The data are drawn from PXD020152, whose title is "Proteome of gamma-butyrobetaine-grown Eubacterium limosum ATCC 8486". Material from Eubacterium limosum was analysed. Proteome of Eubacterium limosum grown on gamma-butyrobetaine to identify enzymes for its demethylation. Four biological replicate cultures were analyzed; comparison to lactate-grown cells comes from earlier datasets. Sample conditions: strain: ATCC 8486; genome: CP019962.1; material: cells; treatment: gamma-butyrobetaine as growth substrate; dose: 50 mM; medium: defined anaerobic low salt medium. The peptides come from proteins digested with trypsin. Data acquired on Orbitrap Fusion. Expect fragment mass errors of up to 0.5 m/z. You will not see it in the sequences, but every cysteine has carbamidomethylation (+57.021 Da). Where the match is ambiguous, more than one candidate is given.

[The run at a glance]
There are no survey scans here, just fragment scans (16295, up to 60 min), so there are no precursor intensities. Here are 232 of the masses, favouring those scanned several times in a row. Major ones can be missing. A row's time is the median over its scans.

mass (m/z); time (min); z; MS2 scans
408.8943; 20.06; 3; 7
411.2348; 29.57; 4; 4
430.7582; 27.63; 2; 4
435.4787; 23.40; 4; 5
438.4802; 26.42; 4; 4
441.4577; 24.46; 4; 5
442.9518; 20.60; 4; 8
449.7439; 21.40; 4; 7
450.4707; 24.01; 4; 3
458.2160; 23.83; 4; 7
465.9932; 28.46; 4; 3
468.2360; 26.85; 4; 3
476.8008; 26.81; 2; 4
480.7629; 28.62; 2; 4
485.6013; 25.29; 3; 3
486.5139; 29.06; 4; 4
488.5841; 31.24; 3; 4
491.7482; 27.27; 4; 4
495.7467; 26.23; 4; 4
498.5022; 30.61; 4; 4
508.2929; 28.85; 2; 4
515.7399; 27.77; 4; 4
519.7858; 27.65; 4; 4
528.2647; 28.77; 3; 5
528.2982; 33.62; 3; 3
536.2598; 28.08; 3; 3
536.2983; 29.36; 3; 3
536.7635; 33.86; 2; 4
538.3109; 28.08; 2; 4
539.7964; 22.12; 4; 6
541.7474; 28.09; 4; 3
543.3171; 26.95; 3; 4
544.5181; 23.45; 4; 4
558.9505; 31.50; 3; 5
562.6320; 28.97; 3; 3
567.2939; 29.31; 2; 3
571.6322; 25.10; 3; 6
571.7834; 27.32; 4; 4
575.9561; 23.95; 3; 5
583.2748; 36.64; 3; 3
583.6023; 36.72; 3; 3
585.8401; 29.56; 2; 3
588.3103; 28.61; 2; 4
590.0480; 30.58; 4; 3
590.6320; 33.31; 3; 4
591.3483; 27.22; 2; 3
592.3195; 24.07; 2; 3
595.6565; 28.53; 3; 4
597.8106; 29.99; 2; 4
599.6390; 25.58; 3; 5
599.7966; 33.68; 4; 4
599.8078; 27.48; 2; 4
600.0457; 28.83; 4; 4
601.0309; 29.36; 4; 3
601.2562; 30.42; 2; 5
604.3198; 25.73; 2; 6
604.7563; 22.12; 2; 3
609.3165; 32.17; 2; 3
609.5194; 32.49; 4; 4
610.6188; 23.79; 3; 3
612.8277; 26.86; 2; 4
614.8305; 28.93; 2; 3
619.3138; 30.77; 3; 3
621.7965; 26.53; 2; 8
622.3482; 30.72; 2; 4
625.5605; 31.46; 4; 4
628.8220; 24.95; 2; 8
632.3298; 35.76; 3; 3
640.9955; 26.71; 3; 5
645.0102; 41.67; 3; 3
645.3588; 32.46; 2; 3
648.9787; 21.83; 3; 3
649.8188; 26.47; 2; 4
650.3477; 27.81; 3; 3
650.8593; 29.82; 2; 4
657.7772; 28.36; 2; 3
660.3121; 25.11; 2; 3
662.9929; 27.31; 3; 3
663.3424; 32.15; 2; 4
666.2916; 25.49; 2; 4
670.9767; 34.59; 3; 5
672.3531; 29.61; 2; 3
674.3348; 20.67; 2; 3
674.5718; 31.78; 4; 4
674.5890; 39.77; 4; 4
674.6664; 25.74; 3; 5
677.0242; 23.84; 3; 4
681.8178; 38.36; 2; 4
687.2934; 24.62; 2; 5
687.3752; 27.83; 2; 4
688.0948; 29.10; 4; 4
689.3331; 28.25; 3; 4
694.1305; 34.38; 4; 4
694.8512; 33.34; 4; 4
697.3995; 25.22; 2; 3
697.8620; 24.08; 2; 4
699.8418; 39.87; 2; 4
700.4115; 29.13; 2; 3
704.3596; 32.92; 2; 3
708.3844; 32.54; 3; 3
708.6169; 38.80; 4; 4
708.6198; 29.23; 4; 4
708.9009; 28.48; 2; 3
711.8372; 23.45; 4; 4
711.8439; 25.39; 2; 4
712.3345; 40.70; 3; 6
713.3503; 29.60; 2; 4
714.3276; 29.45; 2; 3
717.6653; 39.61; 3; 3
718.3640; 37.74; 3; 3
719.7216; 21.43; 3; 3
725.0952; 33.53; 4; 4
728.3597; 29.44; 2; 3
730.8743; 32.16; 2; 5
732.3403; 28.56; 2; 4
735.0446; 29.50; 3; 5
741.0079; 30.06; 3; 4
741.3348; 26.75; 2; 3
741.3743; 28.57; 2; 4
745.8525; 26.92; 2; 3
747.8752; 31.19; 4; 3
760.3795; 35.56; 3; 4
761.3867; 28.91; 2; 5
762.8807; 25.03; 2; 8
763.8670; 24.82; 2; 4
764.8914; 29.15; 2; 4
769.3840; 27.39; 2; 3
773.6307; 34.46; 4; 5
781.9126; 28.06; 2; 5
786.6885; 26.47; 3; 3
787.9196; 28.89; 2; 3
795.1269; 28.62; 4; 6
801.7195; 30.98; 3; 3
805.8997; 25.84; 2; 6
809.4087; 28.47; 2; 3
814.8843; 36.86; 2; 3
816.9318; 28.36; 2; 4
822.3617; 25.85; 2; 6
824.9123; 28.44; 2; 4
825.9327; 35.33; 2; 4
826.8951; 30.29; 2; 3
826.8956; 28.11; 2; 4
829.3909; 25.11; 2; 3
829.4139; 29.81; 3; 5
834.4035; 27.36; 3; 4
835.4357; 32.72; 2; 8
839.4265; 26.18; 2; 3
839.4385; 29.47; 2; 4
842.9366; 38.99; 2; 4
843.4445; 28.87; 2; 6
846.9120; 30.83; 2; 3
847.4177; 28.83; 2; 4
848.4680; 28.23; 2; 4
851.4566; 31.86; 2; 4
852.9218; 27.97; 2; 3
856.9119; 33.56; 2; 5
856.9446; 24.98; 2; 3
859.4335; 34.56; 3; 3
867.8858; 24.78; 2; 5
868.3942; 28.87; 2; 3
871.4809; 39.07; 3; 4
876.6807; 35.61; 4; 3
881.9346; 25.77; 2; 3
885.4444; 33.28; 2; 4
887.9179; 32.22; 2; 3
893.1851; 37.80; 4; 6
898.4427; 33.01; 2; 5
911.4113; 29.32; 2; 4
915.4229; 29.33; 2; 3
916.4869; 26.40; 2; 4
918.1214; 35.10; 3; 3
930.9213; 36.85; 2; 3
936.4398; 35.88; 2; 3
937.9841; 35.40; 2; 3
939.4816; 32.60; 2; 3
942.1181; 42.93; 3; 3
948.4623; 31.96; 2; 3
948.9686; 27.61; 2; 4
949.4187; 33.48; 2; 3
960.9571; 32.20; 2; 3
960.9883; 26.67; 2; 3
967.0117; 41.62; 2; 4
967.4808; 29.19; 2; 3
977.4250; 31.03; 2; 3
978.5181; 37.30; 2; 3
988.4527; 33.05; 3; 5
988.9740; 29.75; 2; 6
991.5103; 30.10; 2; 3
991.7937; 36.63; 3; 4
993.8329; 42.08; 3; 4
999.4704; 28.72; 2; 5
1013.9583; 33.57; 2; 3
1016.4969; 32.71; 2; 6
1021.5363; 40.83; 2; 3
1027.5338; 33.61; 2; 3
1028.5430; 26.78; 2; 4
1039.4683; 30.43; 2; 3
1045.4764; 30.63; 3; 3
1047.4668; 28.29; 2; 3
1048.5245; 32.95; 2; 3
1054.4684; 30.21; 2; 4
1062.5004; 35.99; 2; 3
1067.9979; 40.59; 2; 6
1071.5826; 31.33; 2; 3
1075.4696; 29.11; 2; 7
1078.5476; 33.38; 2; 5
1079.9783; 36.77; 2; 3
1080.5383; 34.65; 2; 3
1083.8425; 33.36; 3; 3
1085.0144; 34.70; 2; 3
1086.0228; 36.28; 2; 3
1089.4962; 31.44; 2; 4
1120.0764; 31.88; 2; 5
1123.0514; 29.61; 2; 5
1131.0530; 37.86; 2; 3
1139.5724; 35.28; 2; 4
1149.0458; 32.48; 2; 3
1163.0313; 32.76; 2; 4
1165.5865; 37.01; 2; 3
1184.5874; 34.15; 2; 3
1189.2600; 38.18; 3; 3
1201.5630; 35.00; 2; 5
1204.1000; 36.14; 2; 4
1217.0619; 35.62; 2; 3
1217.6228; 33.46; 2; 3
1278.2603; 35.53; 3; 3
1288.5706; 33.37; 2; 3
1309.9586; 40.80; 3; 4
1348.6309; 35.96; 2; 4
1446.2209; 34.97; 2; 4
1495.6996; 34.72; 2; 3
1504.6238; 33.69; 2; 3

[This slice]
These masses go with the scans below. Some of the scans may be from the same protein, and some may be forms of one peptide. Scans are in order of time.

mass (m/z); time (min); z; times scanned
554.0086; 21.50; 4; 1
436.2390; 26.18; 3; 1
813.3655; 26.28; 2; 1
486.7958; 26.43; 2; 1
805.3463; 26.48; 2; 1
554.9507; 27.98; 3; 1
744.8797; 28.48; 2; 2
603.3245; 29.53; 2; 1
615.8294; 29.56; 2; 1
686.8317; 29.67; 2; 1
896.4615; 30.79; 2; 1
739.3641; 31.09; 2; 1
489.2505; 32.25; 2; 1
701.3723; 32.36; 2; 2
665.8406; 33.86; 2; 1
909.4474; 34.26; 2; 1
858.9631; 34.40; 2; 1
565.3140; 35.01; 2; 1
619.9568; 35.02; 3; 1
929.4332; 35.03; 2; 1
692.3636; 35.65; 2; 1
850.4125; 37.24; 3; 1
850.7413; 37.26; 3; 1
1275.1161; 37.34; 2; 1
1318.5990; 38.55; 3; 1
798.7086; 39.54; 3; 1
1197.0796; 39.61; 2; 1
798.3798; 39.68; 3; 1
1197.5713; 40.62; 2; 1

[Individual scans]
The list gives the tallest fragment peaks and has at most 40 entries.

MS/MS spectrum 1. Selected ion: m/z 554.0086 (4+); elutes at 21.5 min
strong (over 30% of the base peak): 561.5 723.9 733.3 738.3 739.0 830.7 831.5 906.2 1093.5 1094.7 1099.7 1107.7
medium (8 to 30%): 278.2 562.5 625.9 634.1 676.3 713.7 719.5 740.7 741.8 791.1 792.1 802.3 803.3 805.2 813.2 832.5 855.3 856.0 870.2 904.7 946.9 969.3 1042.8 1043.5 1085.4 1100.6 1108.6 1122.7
Explained peaks: no ion series assigned
What it could be: none found

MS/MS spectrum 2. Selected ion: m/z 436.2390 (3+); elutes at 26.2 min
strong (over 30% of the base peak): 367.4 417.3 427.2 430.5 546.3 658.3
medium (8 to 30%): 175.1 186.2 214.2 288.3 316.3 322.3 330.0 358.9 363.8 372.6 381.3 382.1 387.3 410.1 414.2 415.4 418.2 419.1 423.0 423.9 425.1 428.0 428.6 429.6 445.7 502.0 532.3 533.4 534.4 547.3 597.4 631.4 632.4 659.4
Explained peaks: 430.5 parent-H2O^3; 546.3 y4; 417.3 y3; 381.3 b6^2; 547.3 y4 M+1; 533.4 y8^2; 288.3 y2; 597.4 y9^2; 418.2 y3 M+1; 175.1 y1; 387.3 y6^2 or b3-H2O; 445.7 b7^2
What it could be:
  IKYENLEELR - 99%
Protein: Patatin-like phospholipase family protein (PTZ04_04760, A0ABT5UKW8)

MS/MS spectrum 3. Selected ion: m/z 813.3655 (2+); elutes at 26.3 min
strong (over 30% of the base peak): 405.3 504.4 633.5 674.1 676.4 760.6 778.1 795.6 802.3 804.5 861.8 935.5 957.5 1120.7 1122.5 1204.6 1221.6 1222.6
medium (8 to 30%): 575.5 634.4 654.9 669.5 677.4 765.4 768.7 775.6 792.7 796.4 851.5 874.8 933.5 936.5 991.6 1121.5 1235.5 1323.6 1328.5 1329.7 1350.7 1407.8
Explained peaks: 804.5 parent-H2O^2; 405.3 y3; 935.5 y8; 676.4 y6; 1221.6 b12; 1222.6 b12 M+1; 1122.5 b11; 504.4 y4; 1120.7 y10; 1204.6 b12-NH3; 933.5 b9-NH3; 775.6 y7; 575.5 y5; 677.4 y6 M+1; 1121.5 y10 M+1; 936.5 y8 M+1; 1350.7 b13
What it could be:
  GFDADNACVTAVETR - 99%
Protein: NAD(FAD)-utilizing dehydrogenase (B2M23_15000, A0AAC9W4B9)

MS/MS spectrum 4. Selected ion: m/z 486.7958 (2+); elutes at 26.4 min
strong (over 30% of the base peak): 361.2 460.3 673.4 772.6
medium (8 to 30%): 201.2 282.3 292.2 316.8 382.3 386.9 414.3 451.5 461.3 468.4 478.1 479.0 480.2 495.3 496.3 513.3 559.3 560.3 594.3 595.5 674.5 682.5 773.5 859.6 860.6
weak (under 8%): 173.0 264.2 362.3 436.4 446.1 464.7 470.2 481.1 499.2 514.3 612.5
Explained peaks: 460.3 y4; 673.4 y6; 772.6 y7; 361.2 y3; 513.3 b5; 478.1 parent-H2O^2; 386.9 y7^2; 461.3 y4 M+1; 773.5 y7 M+1; 559.3 y5; 594.3 b6-H2O; 674.5 y6 M+1; 201.2 b2; 859.6 y8; 496.3 b5-NH3; 282.3 b3-H2O; 495.3 b5-H2O; 414.3 b4; 560.3 y5 M+1; 860.6 y8 M+1; 514.3 b5 M+1; 612.5 b6; 362.3 y3 M+1; 173.0 a2
What it could be:
  ISVNVVSVR - 99%
Protein: Alkaline-shock protein (B2M23_10070, A0AAC9W3B1)

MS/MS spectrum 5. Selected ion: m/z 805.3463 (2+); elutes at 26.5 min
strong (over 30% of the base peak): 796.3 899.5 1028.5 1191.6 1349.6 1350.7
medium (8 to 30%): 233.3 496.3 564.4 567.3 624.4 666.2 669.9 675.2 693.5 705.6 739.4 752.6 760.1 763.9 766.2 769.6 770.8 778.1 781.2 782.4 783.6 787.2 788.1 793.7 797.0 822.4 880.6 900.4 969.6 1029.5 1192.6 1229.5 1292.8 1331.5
Explained peaks: 796.3 parent-H2O^2; 1349.6 y12; 1191.6 y10; 1350.7 y12 M+1; 1028.5 y9; 899.5 y8; 624.4 y6; 1192.6 y10 M+1; 1292.8 y11; 1029.5 y9 M+1; 1229.5 b11; 1331.5 y12-H2O; 693.5 b6-H2O; 739.4 y7; 567.3 y5; 233.3 a2; 496.3 y4; 564.4 b5-H2O; 900.4 y8 M+1
What it could be:
  FIGTYECDGADAYK - 99%
Protein: Probable nitronate monooxygenase (B2M23_15220, A0AAC9W3Z6)

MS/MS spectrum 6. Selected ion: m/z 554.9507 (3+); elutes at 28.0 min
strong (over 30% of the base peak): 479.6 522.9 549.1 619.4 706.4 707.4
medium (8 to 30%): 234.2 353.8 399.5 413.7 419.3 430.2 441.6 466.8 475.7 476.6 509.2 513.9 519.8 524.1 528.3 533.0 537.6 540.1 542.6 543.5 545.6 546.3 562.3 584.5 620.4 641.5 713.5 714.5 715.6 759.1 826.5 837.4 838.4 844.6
Explained peaks: 706.4 y7; 549.1 parent-H2O^3; 619.4 y6; 522.9 b10^2; 479.6 b9^2; 707.4 y7 M+1; 759.1 b15^2; 837.4 y8; 419.3 y8^2; 620.4 y6 M+1; 826.5 b8; 715.6 b14^2; 713.5 b7; 475.7 y9^2; 353.8 y7^2; 584.5 b6; 838.4 y8 M+1; 513.9 b10-H2O^2; 562.3 y5; 234.2 y2; 714.5 b7 M+1
What it could be:
  GKDGLIEIMSGEQASK - 99%
Protein: Alkaline-shock protein (B2M23_10070, A0AAC9W3B1)

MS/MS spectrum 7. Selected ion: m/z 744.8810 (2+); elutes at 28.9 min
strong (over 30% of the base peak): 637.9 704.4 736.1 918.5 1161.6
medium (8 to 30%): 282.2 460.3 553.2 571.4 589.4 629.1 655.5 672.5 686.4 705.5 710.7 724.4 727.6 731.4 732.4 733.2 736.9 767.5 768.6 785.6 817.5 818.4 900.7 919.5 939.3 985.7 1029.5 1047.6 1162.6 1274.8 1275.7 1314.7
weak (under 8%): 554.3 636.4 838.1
Explained peaks: 637.9 y11^2; 704.4 y6; 736.1 parent-H2O^2; 918.5 y8; 1161.6 y10; 817.5 y7; 1047.6 y9; 460.3 y4; 767.5 b7-H2O; 919.5 y8 M+1; 1274.8 y11; 705.5 y6 M+1; 589.4 y5; 571.4 b5; 1162.6 y10 M+1; 1275.7 y11 M+1; 1029.5 b9; 785.6 b7; 768.6 b7-H2O M+1; 1314.7 b12; 686.4 y6-H2O; 818.4 y7 M+1; 672.5 b6
What it could be:
  TLLNETIDEDAVR - 99%
Protein: Patatin-like phospholipase family protein (PTZ04_04760, A0ABT5UKW8)

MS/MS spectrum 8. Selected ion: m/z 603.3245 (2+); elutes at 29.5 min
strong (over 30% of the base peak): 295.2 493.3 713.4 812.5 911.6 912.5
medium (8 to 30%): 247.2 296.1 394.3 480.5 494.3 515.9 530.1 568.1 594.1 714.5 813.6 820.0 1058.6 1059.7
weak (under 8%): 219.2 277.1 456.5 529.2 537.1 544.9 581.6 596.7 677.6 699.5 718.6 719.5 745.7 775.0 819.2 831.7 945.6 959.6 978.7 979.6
Explained peaks: 911.6 b9; 295.2 y2; 912.5 b9 M+1; 493.3 y4; 812.5 b8; 713.4 b7; 530.1 b10^2; 1058.6 b10; 714.5 b7 M+1; 394.3 y3; 813.6 b8 M+1; 1059.7 b10 M+1; 494.3 y4 M+1; 529.2 b5; 978.7 y9; 544.9 y10-H2O^2; 677.6 y6; 277.1 y2-H2O; 979.6 y9 M+1
What it could be:
  VKN[Deamidated]GEAIVVFE - 90%
Protein: Type 1 encapsulin shell protein (B2M23_19830, A0AAC9W508)

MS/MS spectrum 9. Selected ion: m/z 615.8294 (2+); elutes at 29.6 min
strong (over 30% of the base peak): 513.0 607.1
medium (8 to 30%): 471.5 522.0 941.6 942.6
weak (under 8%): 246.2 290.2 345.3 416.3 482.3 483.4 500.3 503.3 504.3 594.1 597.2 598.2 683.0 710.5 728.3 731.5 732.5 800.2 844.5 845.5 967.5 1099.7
Explained peaks: 607.1 parent-H2O^2; 513.0 y10-H2O^2; 471.5 y9^2; 941.6 y9; 522.0 y10^2; 942.6 y9 M+1; 731.5 y7; 290.2 b3; 503.3 y5; 482.3 b5-H2O; 416.3 y4; 500.3 b5; 732.5 y7 M+1; 246.2 y2; 345.3 y3; 967.5 b10-H2O; 483.4 b5-H2O M+1; 504.3 y5 M+1
What it could be:
  MGTPIDLSAVAR - 99%
Protein: Type 1 encapsulin shell protein (B2M23_19830, A0AAC9W508)

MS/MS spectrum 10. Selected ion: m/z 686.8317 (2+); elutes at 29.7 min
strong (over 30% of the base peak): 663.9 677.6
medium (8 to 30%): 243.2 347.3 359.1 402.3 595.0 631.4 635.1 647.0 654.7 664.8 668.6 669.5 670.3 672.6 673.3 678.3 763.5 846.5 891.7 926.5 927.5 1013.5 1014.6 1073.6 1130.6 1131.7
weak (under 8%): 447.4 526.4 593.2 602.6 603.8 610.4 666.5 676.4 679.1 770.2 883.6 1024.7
Explained peaks: 677.6 parent-H2O^2; 1130.6 y10; 1131.7 y10 M+1; 763.5 y7; 926.5 y8; 1073.6 y9; 243.2 b2; 927.5 y8 M+1; 347.3 y3; 447.4 b4; 610.4 b5; 593.2 b5-NH3
What it could be:
  NQGFYGDMITVK - 90%
Protein: Acyl-[acyl-carrier-protein] thioesterase (B2M23_00620, A0AAC9QQZ7)

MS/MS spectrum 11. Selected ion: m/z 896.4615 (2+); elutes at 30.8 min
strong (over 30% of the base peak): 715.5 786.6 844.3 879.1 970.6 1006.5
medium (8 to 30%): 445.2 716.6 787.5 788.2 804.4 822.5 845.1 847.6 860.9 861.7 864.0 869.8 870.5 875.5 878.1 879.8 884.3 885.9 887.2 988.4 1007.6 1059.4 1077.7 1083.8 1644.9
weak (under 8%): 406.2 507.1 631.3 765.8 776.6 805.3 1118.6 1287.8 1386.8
Explained peaks: 786.6 y8; 715.5 y7; 970.6 y10; 1006.5 b9; 787.5 y8 M+1; 1077.7 b10; 716.6 y7 M+1; 875.5 b8-H2O; 822.5 b7; 804.4 b7-H2O; 988.4 b9-H2O; 1007.6 b9 M+1; 1083.8 y11; 1059.4 b10-H2O; 1386.8 b13; 507.1 b4; 805.3 b7-H2O M+1; 1287.8 b12; 765.8 y15^2; 406.2 y4
What it could be:
  YVEDDSIAIAPIVSSGR - 99%
Protein: Probable nitronate monooxygenase (B2M23_15220, A0AAC9W3Z6)

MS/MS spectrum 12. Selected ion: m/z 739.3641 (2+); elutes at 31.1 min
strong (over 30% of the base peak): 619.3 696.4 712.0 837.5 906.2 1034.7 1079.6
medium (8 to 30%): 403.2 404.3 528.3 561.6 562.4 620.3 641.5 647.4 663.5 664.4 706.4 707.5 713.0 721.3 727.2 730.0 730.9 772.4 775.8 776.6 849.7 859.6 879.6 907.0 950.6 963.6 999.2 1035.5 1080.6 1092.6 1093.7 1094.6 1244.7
Against scan 6, the neutral mass is about 185.12 Da lighter. Shared peaks include that scan's y5, y6, y7 and y8. Moved by the same mass: scan 6's b7 to 528.3 (b5 here), b8 to 641.5 (b6 here).
Explained peaks: 837.5 y8; 1079.6 y10; 619.3 y6; 706.4 y7; 950.6 y9; 641.5 b6; 859.6 b8; 620.3 y6 M+1; 772.4 b7; 1080.6 y10 M+1; 707.5 y7 M+1; 1244.7 b12; 562.4 y5; 528.3 b5
What it could be:
  DGLIEIMSGEQASK - 99%
Protein: Alkaline-shock protein (B2M23_10070, A0AAC9W3B1)

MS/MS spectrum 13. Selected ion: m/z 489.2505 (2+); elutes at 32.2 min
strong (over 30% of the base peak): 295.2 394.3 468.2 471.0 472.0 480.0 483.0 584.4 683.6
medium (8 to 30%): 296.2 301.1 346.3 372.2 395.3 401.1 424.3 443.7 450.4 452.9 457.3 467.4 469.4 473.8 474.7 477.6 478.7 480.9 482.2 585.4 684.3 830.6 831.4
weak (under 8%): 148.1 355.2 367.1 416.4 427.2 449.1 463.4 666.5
Compared with scan 8, the neutral mass is about 228.15 Da lighter. The peaks in common include that scan's y2 and y3. Shifted by that mass: scan 8's b5 to 301.1 (b3 here), b8 to 584.4 (b6 here), b10 to 830.6 (b8 here).
Explained peaks: 295.2 y2; 468.2 b5-NH3; 394.3 y3; 584.4 b6; 480.0 parent-H2O^2; 467.4 b5-H2O; 457.3 a5; 301.1 b3; 395.3 y3 M+1; 372.2 b4; 830.6 b8; 666.5 b7-NH3; 355.2 b4-NH3; 148.1 y1
What it could be:
  NGEAIVVFE - 99%
Protein: Type 1 encapsulin shell protein (B2M23_19830, A0AAC9W508)

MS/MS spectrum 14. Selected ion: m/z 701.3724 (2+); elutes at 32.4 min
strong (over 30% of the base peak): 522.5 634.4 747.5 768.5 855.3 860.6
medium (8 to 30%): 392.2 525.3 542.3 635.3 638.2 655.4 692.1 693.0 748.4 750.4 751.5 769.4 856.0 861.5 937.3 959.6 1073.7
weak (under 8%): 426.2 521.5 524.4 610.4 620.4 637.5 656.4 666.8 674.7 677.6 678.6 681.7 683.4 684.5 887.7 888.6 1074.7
Explained peaks: no ion series assigned
What it could be: no reliable match

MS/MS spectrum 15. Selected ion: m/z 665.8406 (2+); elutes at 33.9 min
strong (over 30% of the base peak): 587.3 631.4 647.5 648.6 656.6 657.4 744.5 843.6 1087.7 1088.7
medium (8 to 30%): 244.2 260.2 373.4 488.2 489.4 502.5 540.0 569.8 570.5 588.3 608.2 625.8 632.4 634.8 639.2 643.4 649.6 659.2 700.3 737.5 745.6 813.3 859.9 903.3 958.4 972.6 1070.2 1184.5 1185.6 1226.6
Explained peaks: 1087.7 y9; 744.5 y6; 631.4 y5; 656.6 parent-H2O^2; 843.6 y7; 587.3 b5; 1088.7 y9 M+1; 700.3 b6; 244.2 b2; 632.4 y5 M+1; 502.5 y4; 745.6 y6 M+1; 488.2 b4; 260.2 y2; 1184.5 b10; 972.6 y8; 958.4 b8; 373.4 y3; 588.3 b5 M+1; 1185.6 b10 M+1
What it could be:
  NEDEVLEEILK - 99%
Protein: Uncharacterized protein (B2M23_01415, A0AAC9W1R6)

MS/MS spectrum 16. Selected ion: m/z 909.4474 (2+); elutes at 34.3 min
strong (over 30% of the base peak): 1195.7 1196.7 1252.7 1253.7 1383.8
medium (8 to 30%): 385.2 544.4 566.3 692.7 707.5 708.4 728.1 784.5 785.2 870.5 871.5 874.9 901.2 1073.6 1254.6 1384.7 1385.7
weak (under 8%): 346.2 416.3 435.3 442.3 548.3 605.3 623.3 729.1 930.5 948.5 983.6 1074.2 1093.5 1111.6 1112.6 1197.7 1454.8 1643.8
Explained peaks: 1252.7 y10; 1253.7 y10 M+1; 1195.7 y9; 1196.7 y9 M+1; 1383.8 y11; 707.5 y5; 870.5 y6; 728.1 y12^2; 692.7 y11^2; 871.5 y6 M+1; 544.4 y4; 708.4 y5 M+1; 784.5 y13^2; 566.3 b5; 548.3 b5-H2O; 1111.6 b10; 983.6 y7; 435.3 b4; 1643.8 b14; 1454.8 y12; 605.3 b6-H2O; 623.3 b6; 930.5 b9-H2O; 416.3 y3; 948.5 b9; 1093.5 b10-H2O; 1112.6 b10 M+1; 346.2 b3-H2O
What it could be:
  YSLAMGPDLYYQLQR - 99%
Protein: Type 1 encapsulin shell protein (B2M23_19830, A0AAC9W508)

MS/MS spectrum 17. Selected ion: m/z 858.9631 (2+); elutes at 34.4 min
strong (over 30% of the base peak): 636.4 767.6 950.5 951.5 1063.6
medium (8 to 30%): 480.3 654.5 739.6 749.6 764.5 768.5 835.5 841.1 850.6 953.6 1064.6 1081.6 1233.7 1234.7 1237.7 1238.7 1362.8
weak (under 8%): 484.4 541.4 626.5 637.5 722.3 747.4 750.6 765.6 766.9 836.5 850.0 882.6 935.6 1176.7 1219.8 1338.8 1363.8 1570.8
Explained peaks: 950.5 y9; 1063.6 y10; 767.6 b8; 951.5 y9 M+1; 636.4 y6; 1233.7 y12; 480.3 y4; 1237.7 b13; 654.5 b7; 764.5 y7; 835.5 y8; 749.6 b8-H2O; 1362.8 y13; 953.6 b10; 1234.7 y12 M+1; 768.5 b8 M+1; 1081.6 b11; 1238.7 b13 M+1; 739.6 a8; 935.6 b10-H2O; 850.0 parent-H2O^2; 766.9 y15^2; 626.5 a7; 1176.7 y11; 882.6 b9; 484.4 b5; 1363.8 y13 M+1; 1219.8 b13-H2O; 541.4 b6; 750.6 b8-H2O M+1; 836.5 y8 M+1; 1570.8 b16; 747.4 y7-NH3; 1338.8 b14; 765.6 y7 M+1
What it could be:
  ALGLEGLLN[Deamidated]AQGVTTMK - 98%
Protein: Type 1 encapsulin shell protein (B2M23_19830, A0AAC9W508)

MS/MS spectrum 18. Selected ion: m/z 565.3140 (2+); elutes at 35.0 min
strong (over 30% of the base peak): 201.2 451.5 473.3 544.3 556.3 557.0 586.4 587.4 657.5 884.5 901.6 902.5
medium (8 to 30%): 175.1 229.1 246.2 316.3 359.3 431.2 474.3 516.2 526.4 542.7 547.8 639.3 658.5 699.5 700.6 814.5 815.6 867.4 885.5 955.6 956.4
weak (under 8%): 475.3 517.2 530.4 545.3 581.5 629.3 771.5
Explained peaks: 586.4 y5; 901.6 y8; 544.3 b5; 556.3 parent-H2O^2; 473.3 y4; 657.5 b6; 451.5 y8^2; 884.5 b8; 587.4 y5 M+1; 902.5 y8 M+1; 201.2 a2; 246.2 y2; 955.6 b9; 229.1 b2; 814.5 y7; 699.5 y6; 431.2 b4; 658.5 b6 M+1; 474.3 y4 M+1; 526.4 b5-H2O; 885.5 b8 M+1; 359.3 y3; 815.6 y7 M+1; 316.3 b3; 867.4 b8-NH3; 175.1 y1; 956.4 b9 M+1; 700.6 y6 M+1; 639.3 b6-H2O; 771.5 b7; 545.3 b5 M+1; 629.3 a6
What it could be:
  DLSDILNIAR - 99%
Protein: Uncharacterized protein (B2M23_01415, A0AAC9W1R6)

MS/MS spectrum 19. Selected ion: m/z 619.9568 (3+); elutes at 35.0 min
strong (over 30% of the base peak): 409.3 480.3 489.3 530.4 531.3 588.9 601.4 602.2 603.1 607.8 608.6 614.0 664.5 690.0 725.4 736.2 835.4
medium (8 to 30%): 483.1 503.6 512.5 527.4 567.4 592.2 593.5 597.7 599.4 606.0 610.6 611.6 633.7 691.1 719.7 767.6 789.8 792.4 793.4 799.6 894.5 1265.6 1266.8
Explained peaks: 690.0 b12^2; 725.4 b13^2; 588.9 b10-H2O^2; 480.3 y4; 664.5 y6; 409.3 y3; 614.0 parent-H2O^3; 835.4 b7; 633.7 b11^2; 593.5 y5; 894.5 y8; 597.7 b10^2; 483.1 b8^2; 1265.6 b11; 512.5 y9^2; 793.4 y7
What it could be:
  FNDEVMVETEAIAFDK - 99%
Protein: Acyl-[acyl-carrier-protein] thioesterase (B2M23_00620, A0AAC9QQZ7)

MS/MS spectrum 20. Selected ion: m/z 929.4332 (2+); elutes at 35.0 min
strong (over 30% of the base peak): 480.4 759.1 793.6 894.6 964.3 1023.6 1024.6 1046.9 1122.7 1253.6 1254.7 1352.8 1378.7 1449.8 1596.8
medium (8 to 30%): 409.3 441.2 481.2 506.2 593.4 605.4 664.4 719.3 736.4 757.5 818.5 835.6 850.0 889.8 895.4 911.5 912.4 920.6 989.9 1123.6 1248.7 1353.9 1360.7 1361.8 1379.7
Same neutral mass as scan 19, at another charge and at about the same time. Recurring here: that scan's b7, y3, y4, y5, y6, y7 and y8.
Explained peaks: 1253.6 y11; 1122.7 y10; 1023.6 y9; 480.4 y4; 1254.7 y11 M+1; 1596.8 y14; 894.6 y8; 1378.7 b12; 793.6 y7; 1449.8 b13; 1352.8 y12; 1024.6 y9 M+1; 409.3 y3; 593.4 y5; 818.5 b7-NH3; 664.4 y6; 895.4 y8 M+1; 835.6 b7; 719.3 b6-NH3; 506.2 b4; 1123.6 y10 M+1; 736.4 b6; 1360.7 b12-H2O; 1379.7 b12 M+1; 920.6 parent-H2O^2; 605.4 b5; 481.2 y4 M+1; 1248.7 b11-NH3; 1353.9 y12 M+1
What it could be:
  FNDEVMVETEAIAFDK - 99%
Protein: Acyl-[acyl-carrier-protein] thioesterase (B2M23_00620, A0AAC9QQZ7)

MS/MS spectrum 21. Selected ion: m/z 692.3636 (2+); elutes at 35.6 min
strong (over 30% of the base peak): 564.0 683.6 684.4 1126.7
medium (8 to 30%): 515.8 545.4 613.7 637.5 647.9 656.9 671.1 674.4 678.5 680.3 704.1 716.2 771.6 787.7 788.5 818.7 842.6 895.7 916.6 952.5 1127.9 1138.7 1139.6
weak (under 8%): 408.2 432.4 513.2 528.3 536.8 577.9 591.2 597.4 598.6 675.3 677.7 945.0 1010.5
Explained peaks: 683.6 parent-H2O^2; 1126.7 y10; 564.0 y10^2; 1127.9 y10 M+1; 916.6 y8; 787.7 y7; 545.4 y5; 952.5 b8; 1138.7 b10; 432.4 y4; 597.4 b5
What it could be:
  CPPLEEILADVK - 99%
Protein: Probable nitronate monooxygenase (B2M23_15220, A0AAC9W3Z6)

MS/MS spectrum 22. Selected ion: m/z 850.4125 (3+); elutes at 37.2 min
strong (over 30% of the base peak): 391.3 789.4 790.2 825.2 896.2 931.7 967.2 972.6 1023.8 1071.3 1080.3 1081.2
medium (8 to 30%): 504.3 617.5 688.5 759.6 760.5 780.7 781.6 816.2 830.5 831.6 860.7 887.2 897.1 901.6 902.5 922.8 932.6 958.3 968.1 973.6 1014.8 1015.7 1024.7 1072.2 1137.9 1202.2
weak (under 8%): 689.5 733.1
Explained peaks: 1080.3 b21^2; 972.6 y10; 789.4 b14^2; 1023.8 b20^2; 931.7 b18^2; 967.2 b19^2; 896.2 b17^2; 1071.3 b21-H2O^2; 391.3 y3; 825.2 b15^2; 688.5 y6; 901.6 y9; 759.6 y7; 780.7 b14-H2O^2; 973.6 y10 M+1; 830.5 y8; 617.5 y5; 504.3 y4; 1137.9 b22^2; 887.2 b17-H2O^2; 1014.8 b20-H2O^2; 958.3 b19-H2O^2; 1202.2 b23^2; 760.5 y7 M+1; 902.5 y9 M+1; 860.7 b16^2; 831.6 y8 M+1; 689.5 y6 M+1; 733.1 b13^2
What it could be:
  REDWGTGENAFSNIAAAAALLDEK - 99%
Protein: Type 1 encapsulin shell protein (B2M23_19830, A0AAC9W508)

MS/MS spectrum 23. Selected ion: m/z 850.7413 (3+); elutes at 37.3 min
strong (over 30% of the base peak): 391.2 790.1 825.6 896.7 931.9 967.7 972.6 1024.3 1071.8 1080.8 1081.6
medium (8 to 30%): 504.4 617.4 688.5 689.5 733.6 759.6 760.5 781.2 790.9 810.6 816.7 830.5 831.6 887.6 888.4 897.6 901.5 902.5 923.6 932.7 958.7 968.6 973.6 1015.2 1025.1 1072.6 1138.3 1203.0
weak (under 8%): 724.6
Explained peaks: 1080.8 b21^2; 790.1 b14^2; 972.6 y10; 1024.3 b20^2; 967.7 b19^2; 825.6 b15^2; 931.9 b18^2; 1071.8 b21-H2O^2; 896.7 b17^2; 391.2 y3; 688.5 y6; 901.5 y9; 759.6 y7; 781.2 b14-H2O^2; 617.4 y5; 973.6 y10 M+1; 816.7 b15-H2O^2; 830.5 y8; 504.4 y4; 1203.0 b23^2; 887.6 b17-H2O^2; 1015.2 b20-H2O^2; 958.7 b19-H2O^2; 1138.3 b22^2; 831.6 y8 M+1; 902.5 y9 M+1; 733.6 b13^2; 760.5 y7 M+1; 689.5 y6 M+1; 810.6 y16^2; 724.6 b13-H2O^2
What it could be:
  REDWGTGEN[Deamidated]AFSNIAAAAALLDEK - 35%
  REDWGTGENAFSN[Deamidated]IAAAAALLDEK - 30%
The doubt is over which residue is modified.
Protein: Type 1 encapsulin shell protein (B2M23_19830, A0AAC9W508), if the peptide is right

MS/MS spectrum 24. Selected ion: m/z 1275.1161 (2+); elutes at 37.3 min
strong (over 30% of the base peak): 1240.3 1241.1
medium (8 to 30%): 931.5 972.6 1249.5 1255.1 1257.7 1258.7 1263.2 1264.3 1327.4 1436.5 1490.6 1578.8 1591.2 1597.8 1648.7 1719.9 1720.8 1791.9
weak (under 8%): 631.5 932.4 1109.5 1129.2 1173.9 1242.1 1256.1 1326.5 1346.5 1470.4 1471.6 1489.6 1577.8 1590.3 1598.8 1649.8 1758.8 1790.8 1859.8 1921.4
Explained peaks: 931.5 b8; 1648.7 b15; 972.6 y10; 1719.9 b16; 1577.8 b14; 932.4 b8 M+1; 1649.8 b15 M+1; 1790.8 b17
What it could be:
  REDWGTGENAFSNIAAAAALLDEK - 90%
Protein: Type 1 encapsulin shell protein (B2M23_19830, A0AAC9W508)

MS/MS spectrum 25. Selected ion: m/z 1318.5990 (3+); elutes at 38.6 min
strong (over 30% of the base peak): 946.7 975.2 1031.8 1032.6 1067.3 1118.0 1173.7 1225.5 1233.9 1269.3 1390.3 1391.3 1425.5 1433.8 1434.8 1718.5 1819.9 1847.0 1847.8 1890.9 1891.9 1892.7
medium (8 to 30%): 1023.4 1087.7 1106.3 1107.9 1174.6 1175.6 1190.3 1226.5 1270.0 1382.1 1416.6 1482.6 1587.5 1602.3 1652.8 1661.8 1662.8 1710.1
Explained peaks: no ion series assigned
What it could be: unidentified

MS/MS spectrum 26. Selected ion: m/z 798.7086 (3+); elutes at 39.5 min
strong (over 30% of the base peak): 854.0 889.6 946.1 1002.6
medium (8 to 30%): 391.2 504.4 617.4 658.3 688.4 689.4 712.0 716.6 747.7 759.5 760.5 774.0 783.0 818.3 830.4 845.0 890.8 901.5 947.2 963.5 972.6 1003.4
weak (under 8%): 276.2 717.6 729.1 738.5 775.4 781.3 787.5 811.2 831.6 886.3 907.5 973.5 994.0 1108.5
Against scan 22, the neutral mass is about 155.11 Da lighter. Shared peaks include scan 22's y3, y4, y5, y6, y7, y8, y9 and y10. Shifted by that mass, divided by the ion's charge: that scan's b14^2 to 712.0 (b13^2 here), b15^2 to 747.7 (b14^2 here), b16^2 to 783.0 (b15^2 here), b17^2 to 818.3 (b16^2 here), b18^2 to 854.0 (b17^2 here).
Explained peaks: 1002.6 b20^2; 946.1 b19^2; 889.6 b18^2; 854.0 b17^2; 391.2 y3; 972.6 y10; 712.0 b13^2; 830.4 y8; 688.4 y6; 818.3 b16^2; 504.4 y4; 747.7 b14^2; 759.5 y7; 783.0 b15^2; 901.5 y9; 617.4 y5; 845.0 b17-H2O^2; 760.5 y7 M+1; 774.0 b15-H2O^2; 689.4 y6 M+1; 775.4 b7; 973.5 y10 M+1; 1108.5 b10; 831.6 y8 M+1; 738.5 b14-H2O^2; 276.2 y2
What it could be:
  EDWGTGEN[Deamidated]AFSNIAAAAALLDEK - 90%
Protein: Type 1 encapsulin shell protein (B2M23_19830, A0AAC9W508)

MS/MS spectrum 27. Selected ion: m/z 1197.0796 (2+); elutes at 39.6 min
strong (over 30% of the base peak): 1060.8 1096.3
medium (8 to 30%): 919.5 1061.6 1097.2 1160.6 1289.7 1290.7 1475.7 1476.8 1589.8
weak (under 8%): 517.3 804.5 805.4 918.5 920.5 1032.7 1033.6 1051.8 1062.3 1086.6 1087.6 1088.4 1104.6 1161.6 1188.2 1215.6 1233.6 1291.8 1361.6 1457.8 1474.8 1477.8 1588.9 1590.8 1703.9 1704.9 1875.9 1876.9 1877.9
Explained peaks: 1060.8 y19^2; 1096.3 y20^2; 1289.7 y12; 1475.7 y13; 919.5 y9; 1476.8 y13 M+1; 1290.7 y12 M+1; 1160.6 y11; 1589.8 b14; 1032.7 y10; 920.5 y9 M+1; 804.5 y8; 1876.9 b17; 1588.9 y14; 1161.6 y11 M+1; 1086.6 b10-H2O; 1474.8 b13; 1704.9 y15 M+1; 1033.6 y10 M+1; 1590.8 b14 M+1; 805.4 b8; 1875.9 y17; 1703.9 y15; 517.3 y5; 1104.6 b10; 1087.6 b10-H2O M+1; 1233.6 b11; 1215.6 b11-H2O; 1361.6 b12; 918.5 b9; 1877.9 b17 M+1; 1188.2 parent-H2O^2
What it could be:
  TTAPFGDDLWEQIDSTVVEAAK - 99%
Protein: Type 1 encapsulin shell protein (B2M23_19830, A0AAC9W508)

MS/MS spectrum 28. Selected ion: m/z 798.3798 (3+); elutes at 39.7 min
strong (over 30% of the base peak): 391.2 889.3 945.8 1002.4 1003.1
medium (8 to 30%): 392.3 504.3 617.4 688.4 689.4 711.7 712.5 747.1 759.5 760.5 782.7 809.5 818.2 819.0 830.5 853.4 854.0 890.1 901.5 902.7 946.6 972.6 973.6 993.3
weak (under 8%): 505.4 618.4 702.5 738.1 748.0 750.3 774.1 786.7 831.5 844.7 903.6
Against scan 26, the neutral mass is about 0.99 Da lighter. Shared peaks include that scan's y3, y4, y5, y6, y7, y8, y9 and y10.
Explained peaks: 1002.4 b20^2; 945.8 b19^2; 889.3 b18^2 or b8; 391.2 y3; 711.7 b13^2; 504.3 y4; 688.4 y6; 818.2 b16^2; 782.7 b15^2; 972.6 y10; 617.4 y5; 759.5 y7; 747.1 b14^2; 853.4 b17^2; 830.5 y8; 901.5 y9; 973.6 y10 M+1; 689.4 y6 M+1; 392.3 y3 M+1; 902.7 y9 M+1; 760.5 y7 M+1; 618.4 y5 M+1; 831.5 y8 M+1; 505.4 y4 M+1; 702.5 b13-H2O^2
What it could be:
  EDWGTGENAFSNIAAAAALLDEK - 99%
Protein: Type 1 encapsulin shell protein (B2M23_19830, A0AAC9W508)

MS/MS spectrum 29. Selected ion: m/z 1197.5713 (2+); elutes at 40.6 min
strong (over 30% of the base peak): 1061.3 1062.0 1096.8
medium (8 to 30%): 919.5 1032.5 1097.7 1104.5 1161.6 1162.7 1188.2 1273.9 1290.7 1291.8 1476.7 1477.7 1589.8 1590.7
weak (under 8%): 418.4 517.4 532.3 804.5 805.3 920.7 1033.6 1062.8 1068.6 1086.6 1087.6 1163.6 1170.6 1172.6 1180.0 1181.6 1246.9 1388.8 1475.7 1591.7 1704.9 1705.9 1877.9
Against scan 27, this peptide measures about 0.98 Da heavier. Recurring here: scan 27's b8, b10, y5, y8, y9, y10 and y19^2.
Explained peaks: 1061.3 y19^2; 1096.8 y20^2; 1476.7 y13; 1477.7 y13 M+1; 1290.7 y12; 919.5 y9; 1161.6 y11; 1291.8 y12 M+1; 1032.5 y10; 1590.7 b14; 1589.8 y14; 1104.5 b10; 1162.7 y11 M+1; 804.5 y8; 1877.9 b17; 1475.7 b13; 1705.9 y15 M+1; 517.4 y5; 1086.6 b10-H2O; 805.3 b8; 1591.7 b14 M+1; 1704.9 y15; 1033.6 y10 M+1; 418.4 y4
What it could be:
  TTAPFGDDLWEQ[Deamidated]IDSTVVEAAK - 98%
Protein: Type 1 encapsulin shell protein (B2M23_19830, A0AAC9W508)

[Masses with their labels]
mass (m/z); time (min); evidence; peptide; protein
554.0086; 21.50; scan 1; unknown; -
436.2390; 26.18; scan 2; IKYENLEELR; Patatin-like phospholipase family protein (A0ABT5UKW8)
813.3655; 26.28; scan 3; GFDADNACVTAVETR; NAD(FAD)-utilizing dehydrogenase (A0AAC9W4B9)
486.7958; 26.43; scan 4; ISVNVVSVR; Alkaline-shock protein (A0AAC9W3B1)
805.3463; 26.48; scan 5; FIGTYECDGADAYK; Probable nitronate monooxygenase (A0AAC9W3Z6)
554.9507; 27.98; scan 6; GKDGLIEIMSGEQASK; Alkaline-shock protein (A0AAC9W3B1)
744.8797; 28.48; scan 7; TLLNETIDEDAVR; Patatin-like phospholipase family protein (A0ABT5UKW8)
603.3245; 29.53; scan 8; VKN[Deamidated]GEAIVVFE; Type 1 encapsulin shell protein (A0AAC9W508)
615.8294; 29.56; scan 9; MGTPIDLSAVAR; Type 1 encapsulin shell protein (A0AAC9W508)
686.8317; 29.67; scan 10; NQGFYGDMITVK; Acyl-[acyl-carrier-protein] thioesterase (A0AAC9QQZ7)
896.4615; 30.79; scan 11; YVEDDSIAIAPIVSSGR; Probable nitronate monooxygenase (A0AAC9W3Z6)
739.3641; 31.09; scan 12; DGLIEIMSGEQASK; Alkaline-shock protein (A0AAC9W3B1)
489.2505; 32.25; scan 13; NGEAIVVFE; Type 1 encapsulin shell protein (A0AAC9W508)
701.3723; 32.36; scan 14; unknown; -
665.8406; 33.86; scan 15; NEDEVLEEILK; Uncharacterized protein (A0AAC9W1R6)
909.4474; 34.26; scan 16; YSLAMGPDLYYQLQR; Type 1 encapsulin shell protein (A0AAC9W508)
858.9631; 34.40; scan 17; ALGLEGLLN[Deamidated]AQGVTTMK; Type 1 encapsulin shell protein (A0AAC9W508)
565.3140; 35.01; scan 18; DLSDILNIAR; Uncharacterized protein (A0AAC9W1R6)
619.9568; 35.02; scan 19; FNDEVMVETEAIAFDK; Acyl-[acyl-carrier-protein] thioesterase (A0AAC9QQZ7)
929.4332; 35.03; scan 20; FNDEVMVETEAIAFDK; Acyl-[acyl-carrier-protein] thioesterase (A0AAC9QQZ7)
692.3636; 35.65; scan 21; CPPLEEILADVK; Probable nitronate monooxygenase (A0AAC9W3Z6)
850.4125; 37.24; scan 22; REDWGTGENAFSNIAAAAALLDEK; Type 1 encapsulin shell protein (A0AAC9W508)
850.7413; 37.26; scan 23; REDWGTGEN[Deamidated]AFSNIAAAAALLDEK (only a guess); Type 1 encapsulin shell protein (A0AAC9W508), if the peptide is right
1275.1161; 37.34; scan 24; REDWGTGENAFSNIAAAAALLDEK; Type 1 encapsulin shell protein (A0AAC9W508)
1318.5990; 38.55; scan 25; unknown; -
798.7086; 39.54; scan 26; EDWGTGEN[Deamidated]AFSNIAAAAALLDEK; Type 1 encapsulin shell protein (A0AAC9W508)
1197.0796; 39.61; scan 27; TTAPFGDDLWEQIDSTVVEAAK; Type 1 encapsulin shell protein (A0AAC9W508)
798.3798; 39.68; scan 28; EDWGTGENAFSNIAAAAALLDEK; Type 1 encapsulin shell protein (A0AAC9W508)
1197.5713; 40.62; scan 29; TTAPFGDDLWEQ[Deamidated]IDSTVVEAAK; Type 1 encapsulin shell protein (A0AAC9W508)

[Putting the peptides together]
- Scans 2 and 7: 2 peptides of Patatin-like phospholipase family protein (PTZ04_04760, A0ABT5UKW8). These scans cover residues 84-96 and 188-197 of its 411 residues.
- Scans 4, 6 and 12: 3 peptides of Alkaline-shock protein (B2M23_10070, A0AAC9W3B1). These scans cover residues 39-54 and 106-114 of its 115 residues.
- Scans 5, 11 and 21: 3 peptides of Probable nitronate monooxygenase (B2M23_15220, A0AAC9W3Z6). These scans cover residues 123-139, 182-193 and 238-251 of its 361 residues.
- Scans 8, 9, 13, 16, 17, 22, 24, 26, 27, 28 and 29: 8 peptides of Type 1 encapsulin shell protein (B2M23_19830, A0AAC9W508). These scans cover residues 7-28, 96-107, 126-166, 172-186 and 259-269 of its 269 residues. Scan 23 may belong here too.
- Scans 10, 19 and 20: 2 peptides of Acyl-[acyl-carrier-protein] thioesterase (B2M23_00620, A0AAC9QQZ7). These scans cover residues 71-86 and 202-213 of its 246 residues.
- Scans 15 and 18: 2 peptides of Uncharacterized protein (B2M23_01415, A0AAC9W1R6). These scans cover residues 64-73 and 345-355 of its 463 residues.